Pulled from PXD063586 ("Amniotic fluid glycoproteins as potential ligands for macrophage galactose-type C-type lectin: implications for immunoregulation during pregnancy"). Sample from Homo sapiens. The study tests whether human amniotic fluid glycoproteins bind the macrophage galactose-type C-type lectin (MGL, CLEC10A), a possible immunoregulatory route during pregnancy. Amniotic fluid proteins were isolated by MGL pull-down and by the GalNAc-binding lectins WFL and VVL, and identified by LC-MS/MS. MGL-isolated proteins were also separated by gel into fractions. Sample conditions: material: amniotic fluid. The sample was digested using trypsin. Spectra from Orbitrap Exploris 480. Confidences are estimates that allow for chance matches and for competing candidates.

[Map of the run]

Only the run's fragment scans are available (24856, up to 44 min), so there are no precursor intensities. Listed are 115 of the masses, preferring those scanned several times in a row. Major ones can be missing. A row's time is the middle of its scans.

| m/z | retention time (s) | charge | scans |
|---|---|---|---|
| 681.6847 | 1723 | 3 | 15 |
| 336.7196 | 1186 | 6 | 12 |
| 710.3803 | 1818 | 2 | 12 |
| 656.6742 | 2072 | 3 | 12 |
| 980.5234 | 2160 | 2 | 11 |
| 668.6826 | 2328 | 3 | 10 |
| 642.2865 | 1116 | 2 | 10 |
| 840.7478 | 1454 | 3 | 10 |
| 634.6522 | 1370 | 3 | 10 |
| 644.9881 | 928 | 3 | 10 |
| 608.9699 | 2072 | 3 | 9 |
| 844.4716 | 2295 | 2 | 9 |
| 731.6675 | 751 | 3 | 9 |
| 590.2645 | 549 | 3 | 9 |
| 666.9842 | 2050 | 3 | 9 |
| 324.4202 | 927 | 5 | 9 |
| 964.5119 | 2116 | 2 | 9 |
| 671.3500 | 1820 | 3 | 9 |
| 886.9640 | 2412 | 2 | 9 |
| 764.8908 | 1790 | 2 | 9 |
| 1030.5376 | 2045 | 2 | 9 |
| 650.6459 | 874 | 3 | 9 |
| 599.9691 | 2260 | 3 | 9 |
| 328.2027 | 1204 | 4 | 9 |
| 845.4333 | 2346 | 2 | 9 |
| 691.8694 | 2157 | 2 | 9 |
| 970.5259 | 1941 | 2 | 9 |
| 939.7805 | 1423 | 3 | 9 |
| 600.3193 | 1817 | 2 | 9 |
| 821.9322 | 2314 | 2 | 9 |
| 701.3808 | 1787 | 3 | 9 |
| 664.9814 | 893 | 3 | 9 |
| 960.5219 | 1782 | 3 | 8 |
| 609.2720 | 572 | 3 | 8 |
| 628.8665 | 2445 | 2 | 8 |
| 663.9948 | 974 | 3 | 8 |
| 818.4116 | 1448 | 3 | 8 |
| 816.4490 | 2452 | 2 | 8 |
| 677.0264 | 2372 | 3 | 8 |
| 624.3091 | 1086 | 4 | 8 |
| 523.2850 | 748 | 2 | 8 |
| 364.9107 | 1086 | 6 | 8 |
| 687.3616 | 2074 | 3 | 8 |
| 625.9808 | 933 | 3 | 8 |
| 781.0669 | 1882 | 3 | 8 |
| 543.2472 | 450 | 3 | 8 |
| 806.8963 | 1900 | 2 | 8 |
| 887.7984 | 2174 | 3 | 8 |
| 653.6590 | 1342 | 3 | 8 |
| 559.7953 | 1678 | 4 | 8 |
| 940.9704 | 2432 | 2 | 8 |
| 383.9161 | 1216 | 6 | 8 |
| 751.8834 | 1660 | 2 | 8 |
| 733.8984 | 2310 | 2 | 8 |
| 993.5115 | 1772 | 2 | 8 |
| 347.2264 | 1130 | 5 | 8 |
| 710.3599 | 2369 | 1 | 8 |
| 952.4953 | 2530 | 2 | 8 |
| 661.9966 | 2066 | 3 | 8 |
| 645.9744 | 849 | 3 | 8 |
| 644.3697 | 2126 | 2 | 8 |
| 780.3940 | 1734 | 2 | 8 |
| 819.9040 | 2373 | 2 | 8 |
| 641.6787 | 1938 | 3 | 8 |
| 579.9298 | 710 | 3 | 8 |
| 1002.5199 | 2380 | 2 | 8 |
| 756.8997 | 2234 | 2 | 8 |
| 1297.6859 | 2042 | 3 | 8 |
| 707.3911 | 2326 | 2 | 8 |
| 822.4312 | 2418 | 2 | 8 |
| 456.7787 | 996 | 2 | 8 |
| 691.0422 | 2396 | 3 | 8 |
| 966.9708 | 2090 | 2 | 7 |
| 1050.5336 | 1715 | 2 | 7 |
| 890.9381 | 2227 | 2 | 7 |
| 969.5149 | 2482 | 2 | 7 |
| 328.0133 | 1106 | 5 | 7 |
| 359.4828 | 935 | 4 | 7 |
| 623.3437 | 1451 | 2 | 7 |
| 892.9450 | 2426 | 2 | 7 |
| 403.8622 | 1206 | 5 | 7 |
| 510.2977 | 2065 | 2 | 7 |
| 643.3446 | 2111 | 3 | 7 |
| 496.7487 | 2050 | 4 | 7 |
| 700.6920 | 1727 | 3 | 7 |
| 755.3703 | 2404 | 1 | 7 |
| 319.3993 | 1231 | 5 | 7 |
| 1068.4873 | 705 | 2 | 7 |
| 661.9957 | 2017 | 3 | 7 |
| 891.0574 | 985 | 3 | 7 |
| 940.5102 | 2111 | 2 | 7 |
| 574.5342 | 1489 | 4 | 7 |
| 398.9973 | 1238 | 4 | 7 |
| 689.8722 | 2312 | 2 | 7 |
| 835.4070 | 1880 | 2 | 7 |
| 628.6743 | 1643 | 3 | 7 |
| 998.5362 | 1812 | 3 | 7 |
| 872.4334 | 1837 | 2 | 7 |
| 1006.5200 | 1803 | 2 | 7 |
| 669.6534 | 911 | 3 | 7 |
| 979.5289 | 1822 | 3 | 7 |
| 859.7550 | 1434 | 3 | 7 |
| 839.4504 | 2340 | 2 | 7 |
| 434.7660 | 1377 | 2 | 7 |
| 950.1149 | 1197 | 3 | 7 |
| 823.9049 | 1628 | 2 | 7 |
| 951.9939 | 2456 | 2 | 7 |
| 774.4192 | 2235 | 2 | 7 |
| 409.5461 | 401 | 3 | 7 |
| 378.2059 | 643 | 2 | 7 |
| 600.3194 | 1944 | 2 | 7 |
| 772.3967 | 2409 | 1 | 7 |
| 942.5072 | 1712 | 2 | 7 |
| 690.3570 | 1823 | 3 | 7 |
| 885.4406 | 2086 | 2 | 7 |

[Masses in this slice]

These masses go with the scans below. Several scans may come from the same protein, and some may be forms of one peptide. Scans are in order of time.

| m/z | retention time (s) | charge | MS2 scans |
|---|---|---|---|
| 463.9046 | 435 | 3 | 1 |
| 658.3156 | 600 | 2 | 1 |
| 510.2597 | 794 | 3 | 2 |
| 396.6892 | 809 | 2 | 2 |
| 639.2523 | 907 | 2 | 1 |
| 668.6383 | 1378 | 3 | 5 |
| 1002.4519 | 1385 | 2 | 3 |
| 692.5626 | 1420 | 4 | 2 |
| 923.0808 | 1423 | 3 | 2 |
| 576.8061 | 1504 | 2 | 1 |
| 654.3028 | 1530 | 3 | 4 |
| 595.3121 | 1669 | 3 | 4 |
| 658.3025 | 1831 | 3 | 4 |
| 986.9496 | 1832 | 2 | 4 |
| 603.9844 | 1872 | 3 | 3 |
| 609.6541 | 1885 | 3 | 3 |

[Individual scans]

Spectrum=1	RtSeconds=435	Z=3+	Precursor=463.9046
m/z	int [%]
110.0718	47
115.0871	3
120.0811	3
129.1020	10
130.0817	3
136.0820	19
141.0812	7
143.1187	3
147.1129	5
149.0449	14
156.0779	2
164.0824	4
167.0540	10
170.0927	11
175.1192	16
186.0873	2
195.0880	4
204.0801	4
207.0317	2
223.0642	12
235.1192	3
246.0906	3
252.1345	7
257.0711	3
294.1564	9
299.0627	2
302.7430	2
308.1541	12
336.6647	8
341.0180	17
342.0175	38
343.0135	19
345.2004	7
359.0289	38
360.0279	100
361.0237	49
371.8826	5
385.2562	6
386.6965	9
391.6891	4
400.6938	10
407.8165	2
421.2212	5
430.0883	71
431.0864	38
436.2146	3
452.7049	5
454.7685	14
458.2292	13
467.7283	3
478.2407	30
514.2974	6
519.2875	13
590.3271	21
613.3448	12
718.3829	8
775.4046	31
Likeliest peptide: [Delta:H(2)C(2)]-HSGIGHGQASSAVR
Estimated confidence: likely
Source protein: Filaggrin (FLG, P20930), a common contaminant, if the peptide is right
Assignments: 175.12 [y1], 519.29 [y5], 590.33 [y6], 718.38 [y7], 775.40 [y8], 164.08 [b1], 421.22 [b4], 478.24 [b5], 308.15 [b6^2+], 336.66 [b7^2+], 400.69 [b8^2+], 436.21 [b9^2+], 391.69 [b8-H2O^2+], 458.23 [precursor-NH3^3+], 110.07 [Imm-H]

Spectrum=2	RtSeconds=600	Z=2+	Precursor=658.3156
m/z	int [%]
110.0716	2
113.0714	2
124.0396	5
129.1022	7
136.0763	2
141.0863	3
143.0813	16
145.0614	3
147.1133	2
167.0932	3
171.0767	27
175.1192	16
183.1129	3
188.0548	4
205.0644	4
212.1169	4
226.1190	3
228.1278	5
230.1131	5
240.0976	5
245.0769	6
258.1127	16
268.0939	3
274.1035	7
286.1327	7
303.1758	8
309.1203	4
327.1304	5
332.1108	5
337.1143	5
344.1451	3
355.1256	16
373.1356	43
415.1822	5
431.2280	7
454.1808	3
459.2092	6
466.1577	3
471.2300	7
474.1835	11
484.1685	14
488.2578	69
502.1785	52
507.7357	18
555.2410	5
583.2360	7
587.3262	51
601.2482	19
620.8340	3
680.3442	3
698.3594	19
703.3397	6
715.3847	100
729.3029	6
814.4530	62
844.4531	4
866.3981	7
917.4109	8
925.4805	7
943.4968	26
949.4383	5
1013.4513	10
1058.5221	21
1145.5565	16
Likeliest peptide: [Delta:H(2)C(2)]-SGSDEVQVGQQR
Estimated confidence: very likely
Source protein: Complement C3 (C3, P01024)
Assignments: 175.12 [y1], 303.18 [y2], 488.26 [y4], 587.33 [y5], 715.38 [y6], 814.45 [y7], 943.50 [y8], 1058.52 [y9], 1145.56 [y10], 171.08 [b2], 373.14 [b4], 502.18 [b5], 601.25 [b6], 729.30 [b7], 1013.45 [b10], 471.23 [y4-NH3], 698.36 [y6-NH3], 925.48 [y8-H2O], 240.10 [b3-H2O], 355.13 [b4-H2O], 484.17 [b5-H2O], 583.24 [b6-H2O], 143.08 [a2], 230.11 [a3], 474.18 [a5], 145.06 [int. GS], 245.08 [int. DE], 332.11 [int. SDE], 344.15 [int. DEV]

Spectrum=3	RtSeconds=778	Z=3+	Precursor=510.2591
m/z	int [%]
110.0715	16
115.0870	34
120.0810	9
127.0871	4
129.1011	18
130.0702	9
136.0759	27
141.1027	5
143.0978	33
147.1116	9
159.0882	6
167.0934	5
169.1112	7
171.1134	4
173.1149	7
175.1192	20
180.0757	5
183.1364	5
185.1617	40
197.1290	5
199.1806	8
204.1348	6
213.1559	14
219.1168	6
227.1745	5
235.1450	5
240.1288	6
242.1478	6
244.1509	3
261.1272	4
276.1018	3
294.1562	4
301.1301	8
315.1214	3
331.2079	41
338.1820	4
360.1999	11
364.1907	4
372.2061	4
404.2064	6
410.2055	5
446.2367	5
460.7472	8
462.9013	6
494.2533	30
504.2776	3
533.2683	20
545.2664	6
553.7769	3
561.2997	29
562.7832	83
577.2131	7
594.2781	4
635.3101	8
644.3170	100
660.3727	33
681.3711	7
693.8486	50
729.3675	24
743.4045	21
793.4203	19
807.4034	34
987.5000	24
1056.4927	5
Likeliest peptide: AAVYHH[Carbamidomethyl]FISDGVR
Estimated confidence: very likely
Source protein: Complement C3 (C3, P01024)
Assignments: 175.12 [y1], 331.21 [y3], 446.24 [y4], 533.27 [y5], 793.42 [y7], 987.50 [y8], 494.25 [y8^2+], 562.78 [y9^2+], 644.32 [y10^2+], 693.85 [y11^2+], 462.90 [y11^3+], 729.37 [y12^2+], 242.15 [b3], 553.78 [y9-H2O^2+], 635.31 [y10-H2O^2+], 115.09 [a2], 171.11 [int. AV], 301.13 [int. YH], 594.28 [int. VYHH[Carbamidomethyl]], 110.07 [Imm-H], 120.08 [Imm-F], 136.08 [Imm-Y]

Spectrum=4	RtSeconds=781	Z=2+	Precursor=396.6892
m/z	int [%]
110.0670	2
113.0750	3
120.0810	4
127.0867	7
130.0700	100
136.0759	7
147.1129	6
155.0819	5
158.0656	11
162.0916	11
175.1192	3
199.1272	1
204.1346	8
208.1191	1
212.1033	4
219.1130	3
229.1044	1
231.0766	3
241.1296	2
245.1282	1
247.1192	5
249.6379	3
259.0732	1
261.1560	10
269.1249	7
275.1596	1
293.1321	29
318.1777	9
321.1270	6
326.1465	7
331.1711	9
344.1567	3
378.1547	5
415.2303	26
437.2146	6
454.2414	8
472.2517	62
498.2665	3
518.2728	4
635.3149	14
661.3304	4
Likeliest peptide: [Delta:H(2)C(2)]-MYGPGGGK
Estimated confidence: very likely
Source protein: Pancreatic adenocarcinoma up-regulated factor (ZG16B, Q96DA0)
Assignments: 147.11 [y1], 204.13 [y2], 261.16 [y3], 318.18 [y4], 415.23 [y5], 208.12 [y5^2+], 472.25 [y6], 635.31 [y7], 158.07 [b1], 321.13 [b2], 130.07 [a1], 293.13 [a2], 127.09 [int. GP-CO], 155.08 [int. GP], 212.10 [int. GPG], 269.12 [int. GPGG], 136.08 [Imm-Y]

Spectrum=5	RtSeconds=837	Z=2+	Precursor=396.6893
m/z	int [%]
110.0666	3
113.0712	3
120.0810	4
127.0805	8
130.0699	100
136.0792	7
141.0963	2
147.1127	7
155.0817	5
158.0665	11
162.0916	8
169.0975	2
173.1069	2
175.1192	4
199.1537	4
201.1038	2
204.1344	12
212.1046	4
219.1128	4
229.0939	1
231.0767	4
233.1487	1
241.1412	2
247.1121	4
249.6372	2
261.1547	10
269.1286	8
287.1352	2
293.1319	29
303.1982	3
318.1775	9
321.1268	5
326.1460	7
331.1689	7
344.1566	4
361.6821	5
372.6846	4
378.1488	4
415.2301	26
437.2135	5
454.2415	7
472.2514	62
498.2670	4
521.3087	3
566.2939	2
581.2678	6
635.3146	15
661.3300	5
The same precursor as scan 4. Recurring here: that scan's b2, y1, y2, y3, y4, y5, y6 and y7.
Likeliest peptide: [Delta:H(2)C(2)]-MYGPGGGK
Estimated confidence: likely
Source protein: Pancreatic adenocarcinoma up-regulated factor (ZG16B, Q96DA0), if the peptide is right
Assignments: 147.11 [y1], 204.13 [y2], 261.15 [y3], 318.18 [y4], 415.23 [y5], 472.25 [y6], 635.31 [y7], 321.13 [b2], 378.15 [b3], 130.07 [a1], 293.13 [a2], 155.08 [int. GP], 212.10 [int. GPG]

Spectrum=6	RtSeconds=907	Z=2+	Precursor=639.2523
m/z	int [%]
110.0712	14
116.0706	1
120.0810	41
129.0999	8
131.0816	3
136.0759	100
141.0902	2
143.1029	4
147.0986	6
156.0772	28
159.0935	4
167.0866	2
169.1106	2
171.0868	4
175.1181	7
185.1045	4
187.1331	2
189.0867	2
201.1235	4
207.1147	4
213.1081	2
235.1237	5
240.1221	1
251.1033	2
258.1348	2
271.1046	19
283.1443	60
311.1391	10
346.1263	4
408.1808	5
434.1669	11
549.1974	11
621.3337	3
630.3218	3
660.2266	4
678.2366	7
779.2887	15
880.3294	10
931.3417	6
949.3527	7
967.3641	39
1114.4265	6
Likeliest peptide: YFSTTEDYDH
Estimated confidence: near certain
Source protein: Pancreatic adenocarcinoma up-regulated factor (ZG16B, Q96DA0)
Assignments: 156.08 [y1], 271.10 [y2], 434.17 [y3], 549.20 [y4], 678.24 [y5], 779.29 [y6], 880.33 [y7], 967.36 [y8], 1114.43 [y9], 311.14 [b2], 660.23 [y5-H2O], 949.35 [y8-H2O], 283.14 [a2], 189.09 [int. ST], 346.13 [int. TED], 110.07 [Imm-H], 120.08 [Imm-F], 136.08 [Imm-Y]

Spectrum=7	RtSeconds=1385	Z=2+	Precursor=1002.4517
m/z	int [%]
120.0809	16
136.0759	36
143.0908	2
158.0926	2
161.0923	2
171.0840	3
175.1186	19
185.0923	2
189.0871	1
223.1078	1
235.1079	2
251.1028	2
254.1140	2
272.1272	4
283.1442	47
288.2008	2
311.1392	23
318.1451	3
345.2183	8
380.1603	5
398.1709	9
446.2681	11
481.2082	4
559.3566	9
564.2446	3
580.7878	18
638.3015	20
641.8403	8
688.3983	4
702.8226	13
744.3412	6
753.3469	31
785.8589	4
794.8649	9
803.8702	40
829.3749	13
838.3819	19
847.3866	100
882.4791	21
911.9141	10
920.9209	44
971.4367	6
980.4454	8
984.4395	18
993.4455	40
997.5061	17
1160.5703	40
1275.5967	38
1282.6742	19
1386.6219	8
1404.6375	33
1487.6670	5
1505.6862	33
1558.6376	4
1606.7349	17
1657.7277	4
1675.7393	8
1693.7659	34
Against scan 6, this peptide measures about 726.40 Da heavier. Recurring here: that scan's b2. Moved by the same mass: scan 6's y1 to 882.48 (y7 here), y2 to 997.51 (y8 here), y3 to 1160.57 (y9 here), y4 to 1275.60 (y10 here), y5 to 1404.64 (y11 here).
Likeliest peptide: YFSTTEDYDH[Carbamidomethyl]EITGLR
Estimated confidence: very likely
Source protein: Pancreatic adenocarcinoma up-regulated factor (ZG16B, Q96DA0)
Assignments: 175.12 [y1], 288.20 [y2], 446.27 [y4], 559.36 [y5], 688.40 [y6], 882.48 [y7], 997.51 [y8], 1160.57 [y9], 580.79 [y9^2+], 1275.60 [y10], 638.30 [y10^2+], 1404.64 [y11], 702.82 [y11^2+], 1505.69 [y12], 753.35 [y12^2+], 1606.73 [y13], 803.87 [y13^2+], 1693.77 [y14], 847.39 [y14^2+], 920.92 [y15^2+], 311.14 [b2], 398.17 [b3], 1558.64 [b12], 158.09 [y1-NH3], 1386.62 [y11-H2O], 1487.67 [y12-H2O], 744.34 [y12-H2O^2+], 794.86 [y13-H2O^2+], 838.38 [y14-H2O^2+], 911.91 [y15-H2O^2+], 380.16 [b3-H2O], 481.21 [b4-H2O], 283.14 [a2], 993.45 [precursor-H2O^2+], 161.09 [int. ST-CO], 189.09 [int. ST], 235.11 [int. FS], 120.08 [Imm-F], 136.08 [Imm-Y]

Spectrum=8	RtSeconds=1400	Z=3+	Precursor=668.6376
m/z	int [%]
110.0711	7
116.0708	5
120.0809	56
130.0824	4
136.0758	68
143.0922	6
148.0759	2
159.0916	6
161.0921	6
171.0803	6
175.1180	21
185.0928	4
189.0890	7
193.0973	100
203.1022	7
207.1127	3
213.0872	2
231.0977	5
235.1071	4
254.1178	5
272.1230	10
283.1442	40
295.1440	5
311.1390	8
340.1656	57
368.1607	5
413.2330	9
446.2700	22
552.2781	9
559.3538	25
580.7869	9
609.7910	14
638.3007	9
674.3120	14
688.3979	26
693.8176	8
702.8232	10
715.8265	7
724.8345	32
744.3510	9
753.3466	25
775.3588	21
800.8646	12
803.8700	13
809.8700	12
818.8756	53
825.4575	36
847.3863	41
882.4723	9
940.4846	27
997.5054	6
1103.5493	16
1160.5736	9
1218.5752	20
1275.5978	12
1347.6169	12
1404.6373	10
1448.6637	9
Same neutral mass as scan 7, in a different charge state and at about the same time. A modification may sit on another residue here, which would move the fragments between the two sites. The peaks in common include that scan's y1, y4, y5 and y6.
Likeliest peptide: [Carbamidomethyl]-YFSTTEDYDHEITGLR
Estimated confidence: likely
Source protein: Pancreatic adenocarcinoma up-regulated factor (ZG16B, Q96DA0), if the peptide is right
Assignments: 175.12 [y1], 446.27 [y4], 559.35 [y5], 688.40 [y6], 825.46 [y7], 413.23 [y7^2+], 940.48 [y8], 1103.55 [y9], 552.28 [y9^2+], 1218.58 [y10], 609.79 [y10^2+], 1347.62 [y11], 674.31 [y11^2+], 1448.66 [y12], 724.83 [y12^2+], 775.36 [y13^2+], 818.88 [y14^2+], 368.16 [b2], 715.83 [y12-H2O^2+], 809.87 [y14-H2O^2+], 193.10 [a1], 340.17 [a2], 161.09 [int. ST-CO], 185.09 [int. TT-H2O], 189.09 [int. ST], 203.10 [int. TT], 207.11 [int. FS-CO], 213.09 [int. TE-H2O], 231.10 [int. TE], 235.11 [int. FS], 110.07 [Imm-H], 120.08 [Imm-F], 136.08 [Imm-Y]

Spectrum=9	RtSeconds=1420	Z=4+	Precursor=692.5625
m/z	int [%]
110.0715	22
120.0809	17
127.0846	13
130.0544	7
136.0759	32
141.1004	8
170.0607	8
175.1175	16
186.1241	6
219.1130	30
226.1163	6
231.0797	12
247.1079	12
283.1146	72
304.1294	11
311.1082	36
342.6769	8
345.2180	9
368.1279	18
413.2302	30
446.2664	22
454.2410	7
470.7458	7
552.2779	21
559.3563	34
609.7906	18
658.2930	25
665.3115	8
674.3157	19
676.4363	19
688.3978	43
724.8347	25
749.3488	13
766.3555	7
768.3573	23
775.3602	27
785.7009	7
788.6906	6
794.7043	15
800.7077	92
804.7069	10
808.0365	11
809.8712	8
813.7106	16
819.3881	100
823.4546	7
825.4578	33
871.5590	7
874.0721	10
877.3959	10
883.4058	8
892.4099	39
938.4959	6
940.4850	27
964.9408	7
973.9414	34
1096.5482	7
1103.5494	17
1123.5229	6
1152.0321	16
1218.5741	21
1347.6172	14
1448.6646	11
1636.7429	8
Against scan 7, this peptide measures about 763.33 Da heavier. The peaks in common include scan 7's y1, y5 and y6.
Likeliest peptide: M[Oxidation]YGPGGGK[Carbamidomethyl]YFSTTEDYDHEITGLR
Estimated confidence: likely
Source protein: Pancreatic adenocarcinoma up-regulated factor (ZG16B, Q96DA0), if the peptide is right
Assignments: 175.12 [y1], 559.36 [y5], 688.40 [y6], 825.46 [y7], 413.23 [y7^2+], 940.49 [y8], 470.75 [y8^2+], 1103.55 [y9], 552.28 [y9^2+], 1218.57 [y10], 609.79 [y10^2+], 1347.62 [y11], 674.32 [y11^2+], 1448.66 [y12], 724.83 [y12^2+], 775.36 [y13^2+], 1636.74 [y14], 892.41 [y15^2+], 973.94 [y16^2+], 1123.52 [y19^2+], 749.35 [y19^3+], 1152.03 [y20^2+], 768.36 [y20^3+], 800.71 [y21^3+], 874.07 [y23^3+], 311.11 [b2], 368.13 [b3], 665.31 [y11-H2O^2+], 766.36 [y13-H2O^2+], 809.87 [y14-H2O^2+], 883.41 [y15-H2O^2+], 964.94 [y16-H2O^2+], 247.11 [b2-CH4SO], 304.13 [b3-CH4SO], 283.11 [a2], 454.24 [int. PGGGK[Carbamidomethyl]], 110.07 [Imm-H], 120.08 [Imm-F], 136.08 [Imm-Y]

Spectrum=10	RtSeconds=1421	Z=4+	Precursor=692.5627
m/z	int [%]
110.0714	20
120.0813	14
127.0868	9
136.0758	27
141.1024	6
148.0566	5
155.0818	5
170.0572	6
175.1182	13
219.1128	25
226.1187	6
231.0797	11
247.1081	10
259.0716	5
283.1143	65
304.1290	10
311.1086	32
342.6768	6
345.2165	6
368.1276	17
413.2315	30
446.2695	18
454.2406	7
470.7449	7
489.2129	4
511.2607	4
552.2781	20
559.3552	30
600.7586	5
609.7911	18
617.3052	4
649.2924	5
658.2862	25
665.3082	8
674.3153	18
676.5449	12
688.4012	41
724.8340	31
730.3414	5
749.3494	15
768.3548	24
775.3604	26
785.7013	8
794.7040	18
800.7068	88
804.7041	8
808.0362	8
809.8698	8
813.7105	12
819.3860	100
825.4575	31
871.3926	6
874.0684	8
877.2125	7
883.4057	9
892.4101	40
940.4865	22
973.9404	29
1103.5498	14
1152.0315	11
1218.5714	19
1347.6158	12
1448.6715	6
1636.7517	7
Relative to scan 7, the neutral mass is about 763.33 Da heavier. Recurring here: scan 7's y1, y4, y5 and y6.
Likeliest peptide: M[Oxidation]YGPGGGK[Carbamidomethyl]YFSTTEDYDHEITGLR
Estimated confidence: likely
Source protein: Pancreatic adenocarcinoma up-regulated factor (ZG16B, Q96DA0), if the peptide is right
Assignments: 175.12 [y1], 446.27 [y4], 559.36 [y5], 688.40 [y6], 825.46 [y7], 413.23 [y7^2+], 940.49 [y8], 470.74 [y8^2+], 1103.55 [y9], 552.28 [y9^2+], 1218.57 [y10], 609.79 [y10^2+], 1347.62 [y11], 674.32 [y11^2+], 1448.67 [y12], 724.83 [y12^2+], 775.36 [y13^2+], 1636.75 [y14], 892.41 [y15^2+], 973.94 [y16^2+], 730.34 [y18^3+], 749.35 [y19^3+], 1152.03 [y20^2+], 768.35 [y20^3+], 800.71 [y21^3+], 874.07 [y23^3+], 311.11 [b2], 368.13 [b3], 665.31 [y11-H2O^2+], 809.87 [y14-H2O^2+], 883.41 [y15-H2O^2+], 247.11 [b2-CH4SO], 304.13 [b3-CH4SO], 600.76 [b11-H2O^2+], 283.11 [a2], 127.09 [int. GP-CO], 155.08 [int. GP], 454.24 [int. PGGGK[Carbamidomethyl]], 617.31 [int. PGGGK[Carbamidomethyl]Y], 110.07 [Imm-H], 120.08 [Imm-F], 136.08 [Imm-Y]

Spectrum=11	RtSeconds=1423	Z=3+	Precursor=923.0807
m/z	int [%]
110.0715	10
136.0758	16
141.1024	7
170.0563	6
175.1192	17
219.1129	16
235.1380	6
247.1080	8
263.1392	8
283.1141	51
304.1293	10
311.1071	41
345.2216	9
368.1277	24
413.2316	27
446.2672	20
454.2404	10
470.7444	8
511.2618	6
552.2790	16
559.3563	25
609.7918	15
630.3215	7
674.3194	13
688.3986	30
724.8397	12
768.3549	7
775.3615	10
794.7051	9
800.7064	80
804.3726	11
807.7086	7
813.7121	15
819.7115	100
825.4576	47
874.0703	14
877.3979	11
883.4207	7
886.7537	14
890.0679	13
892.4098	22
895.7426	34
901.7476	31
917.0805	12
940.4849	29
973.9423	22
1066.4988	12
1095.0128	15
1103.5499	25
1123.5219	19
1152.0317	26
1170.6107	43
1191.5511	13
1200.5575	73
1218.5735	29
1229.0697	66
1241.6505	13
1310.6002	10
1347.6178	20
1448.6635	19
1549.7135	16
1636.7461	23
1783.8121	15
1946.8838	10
Relative to scan 7, this peptide measures about 763.33 Da heavier. Recurring here: scan 7's y1, y4, y5 and y6. Moved by the same mass, divided by the ion's charge: scan 7's y14^2+ to 1229.07 (y22^2+ here).
Likeliest peptide: M[Oxidation]YGPGGGK[Carbamidomethyl]YFSTTEDYDHEITGLR
Estimated confidence: very likely
Source protein: Pancreatic adenocarcinoma up-regulated factor (ZG16B, Q96DA0)
Assignments: 175.12 [y1], 345.22 [y3], 446.27 [y4], 559.36 [y5], 688.40 [y6], 825.46 [y7], 413.23 [y7^2+], 940.48 [y8], 470.74 [y8^2+], 1103.55 [y9], 552.28 [y9^2+], 1218.57 [y10], 609.79 [y10^2+], 1347.62 [y11], 674.32 [y11^2+], 1448.66 [y12], 724.84 [y12^2+], 1549.71 [y13], 775.36 [y13^2+], 1636.75 [y14], 1783.81 [y15], 892.41 [y15^2+], 1946.88 [y16], 973.94 [y16^2+], 1066.50 [y17^2+], 1095.01 [y18^2+], 1123.52 [y19^2+], 1152.03 [y20^2+], 1200.56 [y21^2+], 800.71 [y21^3+], 1229.07 [y22^2+], 819.71 [y22^3+], 1310.60 [y23^2+], 874.07 [y23^3+], 311.11 [b2], 368.13 [b3], 1191.55 [y21-H2O^2+], 247.11 [b2-CH4SO], 304.13 [b3-CH4SO], 283.11 [a2], 901.75 [precursor-CH4SO^3+], 917.08 [precursor-H2O^3+], 454.24 [int. PGGGK[Carbamidomethyl]], 110.07 [Imm-H], 136.08 [Imm-Y]

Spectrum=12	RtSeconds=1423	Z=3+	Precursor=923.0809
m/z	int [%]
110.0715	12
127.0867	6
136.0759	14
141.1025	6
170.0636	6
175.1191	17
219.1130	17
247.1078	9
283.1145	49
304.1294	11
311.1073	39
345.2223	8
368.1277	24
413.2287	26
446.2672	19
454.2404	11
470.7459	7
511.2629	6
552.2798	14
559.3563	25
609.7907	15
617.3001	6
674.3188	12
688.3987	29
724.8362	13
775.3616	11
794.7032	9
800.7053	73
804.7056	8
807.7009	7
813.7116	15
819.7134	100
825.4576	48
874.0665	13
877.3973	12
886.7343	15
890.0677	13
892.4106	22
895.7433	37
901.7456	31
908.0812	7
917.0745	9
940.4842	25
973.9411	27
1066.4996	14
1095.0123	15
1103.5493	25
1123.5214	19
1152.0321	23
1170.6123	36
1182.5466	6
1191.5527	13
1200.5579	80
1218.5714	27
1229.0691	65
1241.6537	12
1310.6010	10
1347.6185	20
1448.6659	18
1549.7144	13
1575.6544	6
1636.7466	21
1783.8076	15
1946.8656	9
Same precursor as scan 11 and at about the same time. The peaks in common include scan 11's y19^2+, y20^2+, y21^2+, y21^3+, y22^2+, y22^3+, y23^2+ and y23^3+.
Likeliest peptide: M[Oxidation]YGPGGGK[Carbamidomethyl]YFSTTEDYDHEITGLR
Estimated confidence: very likely
Source protein: Pancreatic adenocarcinoma up-regulated factor (ZG16B, Q96DA0)
Assignments: 175.12 [y1], 345.22 [y3], 446.27 [y4], 559.36 [y5], 688.40 [y6], 825.46 [y7], 413.23 [y7^2+], 940.48 [y8], 470.75 [y8^2+], 1103.55 [y9], 552.28 [y9^2+], 1218.57 [y10], 609.79 [y10^2+], 1347.62 [y11], 674.32 [y11^2+], 1448.67 [y12], 724.84 [y12^2+], 1549.71 [y13], 775.36 [y13^2+], 1636.75 [y14], 1783.81 [y15], 892.41 [y15^2+], 1946.87 [y16], 973.94 [y16^2+], 1066.50 [y17^2+], 1095.01 [y18^2+], 1123.52 [y19^2+], 1152.03 [y20^2+], 1200.56 [y21^2+], 800.71 [y21^3+], 1229.07 [y22^2+], 819.71 [y22^3+], 1310.60 [y23^2+], 874.07 [y23^3+], 311.11 [b2], 368.13 [b3], 1191.55 [y21-H2O^2+], 247.11 [b2-CH4SO], 304.13 [b3-CH4SO], 283.11 [a2], 901.75 [precursor-CH4SO^3+], 917.07 [precursor-H2O^3+], 454.24 [int. PGGGK[Carbamidomethyl]], 617.30 [int. PGGGK[Carbamidomethyl]Y], 110.07 [Imm-H], 136.08 [Imm-Y]

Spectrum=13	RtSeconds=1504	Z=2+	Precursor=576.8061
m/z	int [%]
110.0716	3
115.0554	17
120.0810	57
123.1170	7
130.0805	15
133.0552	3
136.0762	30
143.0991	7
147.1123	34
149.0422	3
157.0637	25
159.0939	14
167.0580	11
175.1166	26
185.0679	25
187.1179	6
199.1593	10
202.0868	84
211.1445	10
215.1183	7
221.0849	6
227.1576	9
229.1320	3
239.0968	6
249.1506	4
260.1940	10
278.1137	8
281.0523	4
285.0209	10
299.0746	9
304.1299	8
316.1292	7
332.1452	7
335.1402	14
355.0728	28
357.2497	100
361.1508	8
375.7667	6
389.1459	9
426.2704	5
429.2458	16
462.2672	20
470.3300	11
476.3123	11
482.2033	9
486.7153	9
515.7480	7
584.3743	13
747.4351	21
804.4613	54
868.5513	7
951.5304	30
Likeliest peptide: SNFGYNIPLK
Estimated confidence: near certain
Source protein: Proteasome subunit alpha type-3 (PSMA3, P25788)
Assignments: 147.11 [y1], 260.19 [y2], 357.25 [y3], 470.33 [y4], 584.37 [y5], 747.44 [y6], 804.46 [y7], 951.53 [y8], 389.15 [b4-NH3], 211.14 [int. IP], 278.11 [int. YN], 482.20 [int. NFGY], 120.08 [Imm-F], 136.08 [Imm-Y]

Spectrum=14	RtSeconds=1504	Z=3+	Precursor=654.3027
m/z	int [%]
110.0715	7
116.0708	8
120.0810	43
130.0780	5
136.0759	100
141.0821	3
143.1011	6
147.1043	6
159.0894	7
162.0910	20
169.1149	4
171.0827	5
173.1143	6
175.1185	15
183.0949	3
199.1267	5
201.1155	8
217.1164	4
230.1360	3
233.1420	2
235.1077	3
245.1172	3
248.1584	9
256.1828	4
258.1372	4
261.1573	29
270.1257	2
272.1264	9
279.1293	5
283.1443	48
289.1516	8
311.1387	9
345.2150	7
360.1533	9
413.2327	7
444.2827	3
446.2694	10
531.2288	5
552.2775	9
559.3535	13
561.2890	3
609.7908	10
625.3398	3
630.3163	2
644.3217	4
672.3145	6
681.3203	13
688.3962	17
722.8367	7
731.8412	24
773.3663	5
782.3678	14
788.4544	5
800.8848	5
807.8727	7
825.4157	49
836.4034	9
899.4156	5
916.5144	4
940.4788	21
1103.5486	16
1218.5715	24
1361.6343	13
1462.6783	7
Relative to scan 7, this peptide measures about 43.00 Da lighter. Recurring here: that scan's b2, y1, y4, y5 and y6. Shifted by that mass, divided by the ion's charge: scan 7's y11 to 1361.63, y11^2+ to 681.32, y12 to 1462.68, y12^2+ to 731.84, y13^2+ to 782.37.
Likeliest peptide: YFSTTE[Methyl]DYDHEITGLR
Estimated confidence: very likely
Source protein: Pancreatic adenocarcinoma up-regulated factor (ZG16B, Q96DA0)
Assignments: 175.12 [y1], 173.11 [y3^2+], 446.27 [y4], 559.35 [y5], 688.40 [y6], 413.23 [y7^2+], 940.48 [y8], 1103.55 [y9], 552.28 [y9^2+], 1218.57 [y10], 609.79 [y10^2+], 1361.63 [y11], 681.32 [y11^2+], 1462.68 [y12], 731.84 [y12^2+], 782.37 [y13^2+], 899.42 [y15^2+], 311.14 [b2], 672.31 [y11-H2O^2+], 722.84 [y12-H2O^2+], 773.37 [y13-H2O^2+], 283.14 [a2], 235.11 [int. FS], 110.07 [Imm-H], 120.08 [Imm-F], 136.08 [Imm-Y]

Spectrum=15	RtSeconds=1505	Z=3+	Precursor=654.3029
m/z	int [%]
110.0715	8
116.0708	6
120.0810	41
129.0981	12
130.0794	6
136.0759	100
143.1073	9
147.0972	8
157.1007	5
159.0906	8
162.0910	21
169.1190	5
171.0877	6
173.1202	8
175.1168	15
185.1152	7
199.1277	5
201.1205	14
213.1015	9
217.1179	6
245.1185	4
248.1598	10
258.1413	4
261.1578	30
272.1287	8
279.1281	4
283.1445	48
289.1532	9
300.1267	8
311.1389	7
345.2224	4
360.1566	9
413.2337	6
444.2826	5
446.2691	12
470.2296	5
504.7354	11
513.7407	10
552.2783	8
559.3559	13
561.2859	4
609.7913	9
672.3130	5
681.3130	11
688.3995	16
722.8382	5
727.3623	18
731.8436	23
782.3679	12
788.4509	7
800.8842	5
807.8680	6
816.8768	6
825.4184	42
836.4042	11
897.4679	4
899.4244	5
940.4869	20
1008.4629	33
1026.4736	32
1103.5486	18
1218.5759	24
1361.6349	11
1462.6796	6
The same precursor as scan 14 and at about the same time. Recurring here: that scan's y9^2+, y10, y10^2+, y11, y12, y12^2+, y13^2+ and y15^2+.
Likeliest peptide: YFSTTE[Methyl]DYDHEITGLR
Estimated confidence: very likely
Source protein: Pancreatic adenocarcinoma up-regulated factor (ZG16B, Q96DA0)
Assignments: 175.12 [y1], 345.22 [y3], 446.27 [y4], 559.36 [y5], 688.40 [y6], 413.23 [y7^2+], 940.49 [y8], 1103.55 [y9], 552.28 [y9^2+], 1218.58 [y10], 609.79 [y10^2+], 1361.63 [y11], 1462.68 [y12], 731.84 [y12^2+], 782.37 [y13^2+], 899.42 [y15^2+], 311.14 [b2], 672.31 [y11-H2O^2+], 722.84 [y12-H2O^2+], 816.88 [y14-H2O^2+], 283.14 [a2], 110.07 [Imm-H], 120.08 [Imm-F], 136.08 [Imm-Y]

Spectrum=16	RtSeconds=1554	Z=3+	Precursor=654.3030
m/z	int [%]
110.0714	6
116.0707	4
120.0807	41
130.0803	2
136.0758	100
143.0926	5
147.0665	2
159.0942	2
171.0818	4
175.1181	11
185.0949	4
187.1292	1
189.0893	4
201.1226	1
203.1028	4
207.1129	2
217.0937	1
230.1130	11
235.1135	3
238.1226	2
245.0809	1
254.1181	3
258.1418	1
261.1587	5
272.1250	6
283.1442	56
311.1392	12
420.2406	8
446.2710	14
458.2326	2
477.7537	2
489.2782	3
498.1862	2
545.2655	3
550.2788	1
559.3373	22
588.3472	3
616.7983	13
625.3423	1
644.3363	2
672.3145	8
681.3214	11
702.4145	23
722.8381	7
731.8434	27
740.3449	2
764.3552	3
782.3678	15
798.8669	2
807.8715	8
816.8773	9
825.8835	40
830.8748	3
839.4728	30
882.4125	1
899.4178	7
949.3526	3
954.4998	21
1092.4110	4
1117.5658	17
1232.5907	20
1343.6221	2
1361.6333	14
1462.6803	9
The same precursor as scan 15. A modification may sit on another residue here, which would move the fragments between the two sites. Recurring here: scan 15's b2, y1, y4, y11, y12, y12^2+, y13^2+ and y15^2+.
Likeliest peptide: YFSTTEDYDHE[Methyl]ITGLR
Estimated confidence: very likely
Source protein: Pancreatic adenocarcinoma up-regulated factor (ZG16B, Q96DA0)
Assignments: 175.12 [y1], 446.27 [y4], 702.41 [y6], 839.47 [y7], 420.24 [y7^2+], 954.50 [y8], 477.75 [y8^2+], 1117.57 [y9], 1232.59 [y10], 616.80 [y10^2+], 1361.63 [y11], 681.32 [y11^2+], 1462.68 [y12], 731.84 [y12^2+], 782.37 [y13^2+], 825.88 [y14^2+], 899.42 [y15^2+], 311.14 [b2], 550.28 [y9-H2O^2+], 1343.62 [y11-H2O], 672.31 [y11-H2O^2+], 722.84 [y12-H2O^2+], 816.88 [y14-H2O^2+], 283.14 [a2], 203.10 [int. TT], 110.07 [Imm-H], 120.08 [Imm-F], 136.08 [Imm-Y]

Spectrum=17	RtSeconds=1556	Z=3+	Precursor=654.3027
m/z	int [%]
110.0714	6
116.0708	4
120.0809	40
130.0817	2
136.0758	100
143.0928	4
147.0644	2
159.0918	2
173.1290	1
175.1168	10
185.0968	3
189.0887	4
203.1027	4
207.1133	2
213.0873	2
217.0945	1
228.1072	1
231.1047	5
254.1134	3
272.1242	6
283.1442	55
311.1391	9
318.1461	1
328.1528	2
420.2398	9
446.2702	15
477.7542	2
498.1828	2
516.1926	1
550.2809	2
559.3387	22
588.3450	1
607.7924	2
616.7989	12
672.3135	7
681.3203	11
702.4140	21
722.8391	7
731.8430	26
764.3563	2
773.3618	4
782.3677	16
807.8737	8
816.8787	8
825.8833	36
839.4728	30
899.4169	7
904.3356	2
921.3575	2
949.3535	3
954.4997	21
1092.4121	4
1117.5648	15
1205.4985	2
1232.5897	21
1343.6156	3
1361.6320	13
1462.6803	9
The same precursor as scan 14. A modification may sit on another residue here, which would move the fragments between the two sites. Shared peaks include that scan's y1, y4, y11, y11^2+, y12, y12^2+, y13^2+ and y15^2+.
Likeliest peptide: YFSTTEDYDHE[Methyl]ITGLR
Estimated confidence: very likely
Source protein: Pancreatic adenocarcinoma up-regulated factor (ZG16B, Q96DA0)
Assignments: 175.12 [y1], 446.27 [y4], 702.41 [y6], 839.47 [y7], 420.24 [y7^2+], 954.50 [y8], 477.75 [y8^2+], 1117.56 [y9], 1232.59 [y10], 616.80 [y10^2+], 1361.63 [y11], 681.32 [y11^2+], 1462.68 [y12], 731.84 [y12^2+], 782.37 [y13^2+], 825.88 [y14^2+], 899.42 [y15^2+], 311.14 [b2], 550.28 [y9-H2O^2+], 607.79 [y10-H2O^2+], 1343.62 [y11-H2O], 672.31 [y11-H2O^2+], 722.84 [y12-H2O^2+], 773.36 [y13-H2O^2+], 816.88 [y14-H2O^2+], 283.14 [a2], 189.09 [int. ST], 203.10 [int. TT], 110.07 [Imm-H], 120.08 [Imm-F], 136.08 [Imm-Y]

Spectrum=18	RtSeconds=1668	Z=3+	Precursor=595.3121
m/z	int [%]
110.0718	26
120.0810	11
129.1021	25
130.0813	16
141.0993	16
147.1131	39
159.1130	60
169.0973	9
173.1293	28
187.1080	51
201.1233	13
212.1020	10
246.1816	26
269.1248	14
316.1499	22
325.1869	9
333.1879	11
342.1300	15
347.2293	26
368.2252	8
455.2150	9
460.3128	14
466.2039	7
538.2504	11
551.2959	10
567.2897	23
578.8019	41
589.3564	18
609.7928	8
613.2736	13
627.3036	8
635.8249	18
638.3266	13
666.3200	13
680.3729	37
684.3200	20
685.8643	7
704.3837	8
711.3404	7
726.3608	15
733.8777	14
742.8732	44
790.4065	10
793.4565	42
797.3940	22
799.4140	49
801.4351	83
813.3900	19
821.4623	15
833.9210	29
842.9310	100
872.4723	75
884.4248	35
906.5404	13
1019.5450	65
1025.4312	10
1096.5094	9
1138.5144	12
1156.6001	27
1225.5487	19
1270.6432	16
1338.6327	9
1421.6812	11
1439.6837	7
Likeliest peptide: VSLDVNHFAPDELTVK
Estimated confidence: near certain
Source protein: Heat shock protein beta-1 (HSPB1, P04792)
Assignments: 147.11 [y1], 246.18 [y2], 347.23 [y3], 460.31 [y4], 589.36 [y5], 704.38 [y6], 801.44 [y7], 872.47 [y8], 1019.55 [y9], 1156.60 [y10], 578.80 [y10^2+], 1270.64 [y11], 635.82 [y11^2+], 742.87 [y13^2+], 799.41 [y14^2+], 842.93 [y15^2+], 187.11 [b2], 129.10 [y1-H2O], 790.41 [y14-H2O^2+], 833.92 [y15-H2O^2+], 169.10 [b2-H2O], 159.11 [a2], 173.13 [int. SL-CO], 201.12 [int. SL], 316.15 [int. SLD], 342.13 [int. PDE], 455.22 [int. PDEL], 466.20 [int. DVNH], 110.07 [Imm-H], 120.08 [Imm-F]

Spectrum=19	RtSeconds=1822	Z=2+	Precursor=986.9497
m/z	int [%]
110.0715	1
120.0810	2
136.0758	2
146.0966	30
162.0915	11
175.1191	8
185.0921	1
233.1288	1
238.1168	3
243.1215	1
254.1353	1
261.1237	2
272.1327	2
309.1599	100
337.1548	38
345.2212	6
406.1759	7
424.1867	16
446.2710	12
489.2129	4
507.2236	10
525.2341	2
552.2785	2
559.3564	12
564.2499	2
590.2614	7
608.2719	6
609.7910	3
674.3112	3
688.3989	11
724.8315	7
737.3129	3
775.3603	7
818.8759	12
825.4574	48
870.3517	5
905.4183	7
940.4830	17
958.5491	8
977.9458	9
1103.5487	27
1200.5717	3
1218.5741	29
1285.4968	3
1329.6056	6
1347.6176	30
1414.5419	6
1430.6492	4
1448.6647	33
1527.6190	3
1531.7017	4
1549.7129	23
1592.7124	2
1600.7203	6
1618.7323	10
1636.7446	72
Likeliest peptide: no confident match

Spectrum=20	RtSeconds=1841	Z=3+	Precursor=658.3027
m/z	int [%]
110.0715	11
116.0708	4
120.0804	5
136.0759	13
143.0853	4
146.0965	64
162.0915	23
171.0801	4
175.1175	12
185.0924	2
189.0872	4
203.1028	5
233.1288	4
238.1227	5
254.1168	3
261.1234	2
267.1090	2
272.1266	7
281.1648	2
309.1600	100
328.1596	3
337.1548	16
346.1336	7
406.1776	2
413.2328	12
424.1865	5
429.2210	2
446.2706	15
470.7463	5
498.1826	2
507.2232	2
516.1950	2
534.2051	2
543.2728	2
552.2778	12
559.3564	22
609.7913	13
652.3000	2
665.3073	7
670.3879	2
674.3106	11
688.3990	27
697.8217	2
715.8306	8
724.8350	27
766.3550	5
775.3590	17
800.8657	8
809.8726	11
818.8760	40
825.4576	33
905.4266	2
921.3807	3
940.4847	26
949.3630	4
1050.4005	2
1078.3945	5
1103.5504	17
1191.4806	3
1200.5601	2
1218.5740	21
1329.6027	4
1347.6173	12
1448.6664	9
Relative to scan 7, this peptide measures about 31.00 Da lighter. The peaks in common include scan 7's y1, y4, y5 and y6.
Likeliest peptide: [Delta:H(2)C(2)]-YFSTTEDYDHEITGLR
Estimated confidence: toss-up
Source protein: Pancreatic adenocarcinoma up-regulated factor (ZG16B, Q96DA0), if the peptide is right
Assignments: 175.12 [y1], 446.27 [y4], 559.36 [y5], 688.40 [y6], 825.46 [y7], 413.23 [y7^2+], 940.48 [y8], 470.75 [y8^2+], 1103.55 [y9], 552.28 [y9^2+], 1218.57 [y10], 609.79 [y10^2+], 1347.62 [y11], 674.31 [y11^2+], 1448.67 [y12], 724.84 [y12^2+], 775.36 [y13^2+], 818.88 [y14^2+], 337.15 [b2], 424.19 [b3], 670.39 [y6-H2O], 543.27 [y9-H2O^2+], 1200.56 [y10-H2O], 1329.60 [y11-H2O], 665.31 [y11-H2O^2+], 715.83 [y12-H2O^2+], 766.36 [y13-H2O^2+], 809.87 [y14-H2O^2+], 406.18 [b3-H2O], 507.22 [b4-H2O], 162.09 [a1], 309.16 [a2], 652.30 [precursor-H2O^3+], 185.09 [int. TT-H2O], 189.09 [int. ST], 203.10 [int. TT], 267.11 [int. HE], 110.07 [Imm-H], 120.08 [Imm-F], 136.08 [Imm-Y]

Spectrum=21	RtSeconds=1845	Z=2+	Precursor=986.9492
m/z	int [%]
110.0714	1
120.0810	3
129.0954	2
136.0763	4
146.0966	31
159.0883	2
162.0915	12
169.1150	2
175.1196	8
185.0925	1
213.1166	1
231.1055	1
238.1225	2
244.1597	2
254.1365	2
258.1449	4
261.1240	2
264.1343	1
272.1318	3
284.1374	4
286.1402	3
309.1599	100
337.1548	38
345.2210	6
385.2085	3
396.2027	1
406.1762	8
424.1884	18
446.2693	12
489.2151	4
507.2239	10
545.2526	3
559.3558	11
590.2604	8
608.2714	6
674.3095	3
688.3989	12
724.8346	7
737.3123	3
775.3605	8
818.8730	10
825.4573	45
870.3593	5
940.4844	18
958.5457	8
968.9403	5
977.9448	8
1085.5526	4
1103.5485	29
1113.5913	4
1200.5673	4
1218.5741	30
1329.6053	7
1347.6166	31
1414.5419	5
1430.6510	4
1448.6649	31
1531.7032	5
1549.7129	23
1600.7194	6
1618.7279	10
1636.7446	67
Relative to scan 7, the neutral mass is about 31.00 Da lighter. Shared peaks include scan 7's y1, y4, y5 and y6.
Likeliest peptide: [Delta:H(2)C(2)]-YFSTTEDYDHEITGLR
Estimated confidence: likely
Source protein: Pancreatic adenocarcinoma up-regulated factor (ZG16B, Q96DA0), if the peptide is right
Assignments: 175.12 [y1], 345.22 [y3], 446.27 [y4], 559.36 [y5], 688.40 [y6], 825.46 [y7], 940.48 [y8], 1103.55 [y9], 1218.57 [y10], 1347.62 [y11], 674.31 [y11^2+], 1448.66 [y12], 724.83 [y12^2+], 1549.71 [y13], 775.36 [y13^2+], 1636.74 [y14], 818.87 [y14^2+], 337.15 [b2], 424.19 [b3], 870.36 [b7], 1414.54 [b11], 1200.57 [y10-H2O], 1329.61 [y11-H2O], 1430.65 [y12-H2O], 1531.70 [y13-H2O], 1618.73 [y14-H2O], 406.18 [b3-H2O], 507.22 [b4-H2O], 608.27 [b5-H2O], 737.31 [b6-H2O], 162.09 [a1], 309.16 [a2], 977.94 [precursor-H2O^2+], 110.07 [Imm-H], 120.08 [Imm-F], 136.08 [Imm-Y]

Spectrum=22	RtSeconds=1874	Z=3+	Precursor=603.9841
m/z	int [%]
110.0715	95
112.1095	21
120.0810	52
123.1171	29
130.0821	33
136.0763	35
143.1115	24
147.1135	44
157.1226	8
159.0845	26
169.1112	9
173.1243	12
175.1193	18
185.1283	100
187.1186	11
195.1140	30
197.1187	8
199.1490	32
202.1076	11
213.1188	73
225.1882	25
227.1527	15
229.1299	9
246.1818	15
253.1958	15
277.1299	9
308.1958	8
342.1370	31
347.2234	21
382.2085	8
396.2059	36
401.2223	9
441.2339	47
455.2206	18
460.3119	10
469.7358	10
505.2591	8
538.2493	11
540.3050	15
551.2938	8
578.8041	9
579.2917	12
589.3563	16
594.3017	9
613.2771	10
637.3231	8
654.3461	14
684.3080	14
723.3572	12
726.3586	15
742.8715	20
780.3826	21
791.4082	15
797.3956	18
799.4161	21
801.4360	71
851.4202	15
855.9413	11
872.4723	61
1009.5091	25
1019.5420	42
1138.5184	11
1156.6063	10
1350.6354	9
Compared with scan 18, the neutral mass is about 26.02 Da heavier. Recurring here: scan 18's y5, y7, y8, y9, y10, y10^2+, y13^2+ and y14^2+.
Likeliest peptide: [Delta:H(2)C(2)]-VSLDVNHFAPDELTVK
Estimated confidence: likely
Source protein: Heat shock protein beta-1 (HSPB1, P04792), if the peptide is right
Assignments: 147.11 [y1], 246.18 [y2], 460.31 [y4], 589.36 [y5], 801.44 [y7], 401.22 [y7^2+], 872.47 [y8], 1019.54 [y9], 1156.61 [y10], 578.80 [y10^2+], 742.87 [y13^2+], 799.42 [y14^2+], 441.23 [b4], 540.31 [b5], 654.35 [b6], 791.41 [b7], 396.21 [b7^2+], 469.74 [b8^2+], 1009.51 [b9], 505.26 [b9^2+], 1350.64 [b12], 195.11 [b2-H2O], 308.20 [b3-H2O], 637.32 [b6-NH3], 723.36 [b13-H2O^2+], 185.13 [a2], 110.07 [Imm-H], 120.08 [Imm-F]

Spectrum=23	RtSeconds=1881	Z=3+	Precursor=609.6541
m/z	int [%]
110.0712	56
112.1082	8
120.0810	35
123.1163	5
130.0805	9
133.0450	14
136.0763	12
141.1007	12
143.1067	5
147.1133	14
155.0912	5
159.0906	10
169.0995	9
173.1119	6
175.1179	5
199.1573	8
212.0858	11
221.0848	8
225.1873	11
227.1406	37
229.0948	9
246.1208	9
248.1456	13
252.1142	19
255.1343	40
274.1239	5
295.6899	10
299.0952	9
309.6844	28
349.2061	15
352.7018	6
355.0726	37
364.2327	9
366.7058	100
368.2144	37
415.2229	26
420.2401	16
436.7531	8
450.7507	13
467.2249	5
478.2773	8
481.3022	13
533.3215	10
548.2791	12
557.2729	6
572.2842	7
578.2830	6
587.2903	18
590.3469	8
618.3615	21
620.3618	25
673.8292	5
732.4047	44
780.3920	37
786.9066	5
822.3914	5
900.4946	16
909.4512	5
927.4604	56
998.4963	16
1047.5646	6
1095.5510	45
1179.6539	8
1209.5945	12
Likeliest peptide: [Delta:H(2)C(2)]-VELLHNPAFC[Carbamidomethyl]SLATTK
Estimated confidence: likely
Source protein: Complement C3 (C3, P01024), if the peptide is right
Assignments: 147.11 [y1], 349.21 [y3], 620.36 [y6], 780.39 [y7], 927.46 [y8], 998.50 [y9], 1095.55 [y10], 548.28 [y10^2+], 1209.59 [y11], 673.83 [y12^2+], 786.91 [y14^2+], 255.13 [b2], 368.21 [b3], 481.30 [b4], 618.36 [b5], 309.68 [b5^2+], 732.40 [b6], 366.71 [b6^2+], 900.49 [b8], 450.75 [b8^2+], 1047.56 [b9], 909.45 [y8-H2O], 227.14 [a2], 364.23 [int. LLH], 478.28 [int. LLHN], 110.07 [Imm-H], 120.08 [Imm-F]

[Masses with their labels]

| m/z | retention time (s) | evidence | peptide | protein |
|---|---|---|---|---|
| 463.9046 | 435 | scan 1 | [Delta:H(2)C(2)]-HSGIGHGQASSAVR (uncertain) | FLG, a contaminant, if the peptide is right |
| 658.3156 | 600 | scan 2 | [Delta:H(2)C(2)]-SGSDEVQVGQQR | C3 |
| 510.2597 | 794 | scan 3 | AAVYHH[Carbamidomethyl]FISDGVR | C3 |
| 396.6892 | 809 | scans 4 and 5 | [Delta:H(2)C(2)]-MYGPGGGK | ZG16B |
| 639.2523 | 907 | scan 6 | YFSTTEDYDH | ZG16B |
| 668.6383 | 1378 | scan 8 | [Carbamidomethyl]-YFSTTEDYDHEITGLR (uncertain) | ZG16B, if the peptide is right |
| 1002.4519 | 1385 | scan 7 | YFSTTEDYDH[Carbamidomethyl]EITGLR | ZG16B |
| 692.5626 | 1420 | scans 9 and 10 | M[Oxidation]YGPGGGK[Carbamidomethyl]YFSTTEDYDHEITGLR (uncertain) | ZG16B, if the peptide is right |
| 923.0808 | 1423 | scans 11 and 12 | M[Oxidation]YGPGGGK[Carbamidomethyl]YFSTTEDYDHEITGLR | ZG16B |
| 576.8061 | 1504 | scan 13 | SNFGYNIPLK | PSMA3 |
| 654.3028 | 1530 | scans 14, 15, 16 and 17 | YFSTTE[Methyl]DYDHEITGLR | ZG16B |
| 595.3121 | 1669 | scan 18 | VSLDVNHFAPDELTVK | HSPB1 |
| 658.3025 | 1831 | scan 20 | [Delta:H(2)C(2)]-YFSTTEDYDHEITGLR (uncertain) | ZG16B, if the peptide is right |
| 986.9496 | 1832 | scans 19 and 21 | [Delta:H(2)C(2)]-YFSTTEDYDHEITGLR (uncertain) | ZG16B, if the peptide is right |
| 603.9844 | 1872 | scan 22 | [Delta:H(2)C(2)]-VSLDVNHFAPDELTVK (uncertain) | HSPB1, if the peptide is right |
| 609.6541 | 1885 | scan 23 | [Delta:H(2)C(2)]-VELLHNPAFC[Carbamidomethyl]SLATTK (uncertain) | C3, if the peptide is right |

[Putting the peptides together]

- Scans 2 and 3: 2 peptides of Complement C3 (C3, P01024). These scans cover residues 914-926 and 1571-1582 of its 1663 residues. Scan 23 may belong here too.
- Scans 4, 6, 7, 11, 12, 14, 15, 16 and 17: 4 peptides of Pancreatic adenocarcinoma up-regulated factor (ZG16B, Q96DA0). These scans cover residues 19-42 of its 172 residues. Scans 5, 8, 9, 10, 20 and 21 may belong here too.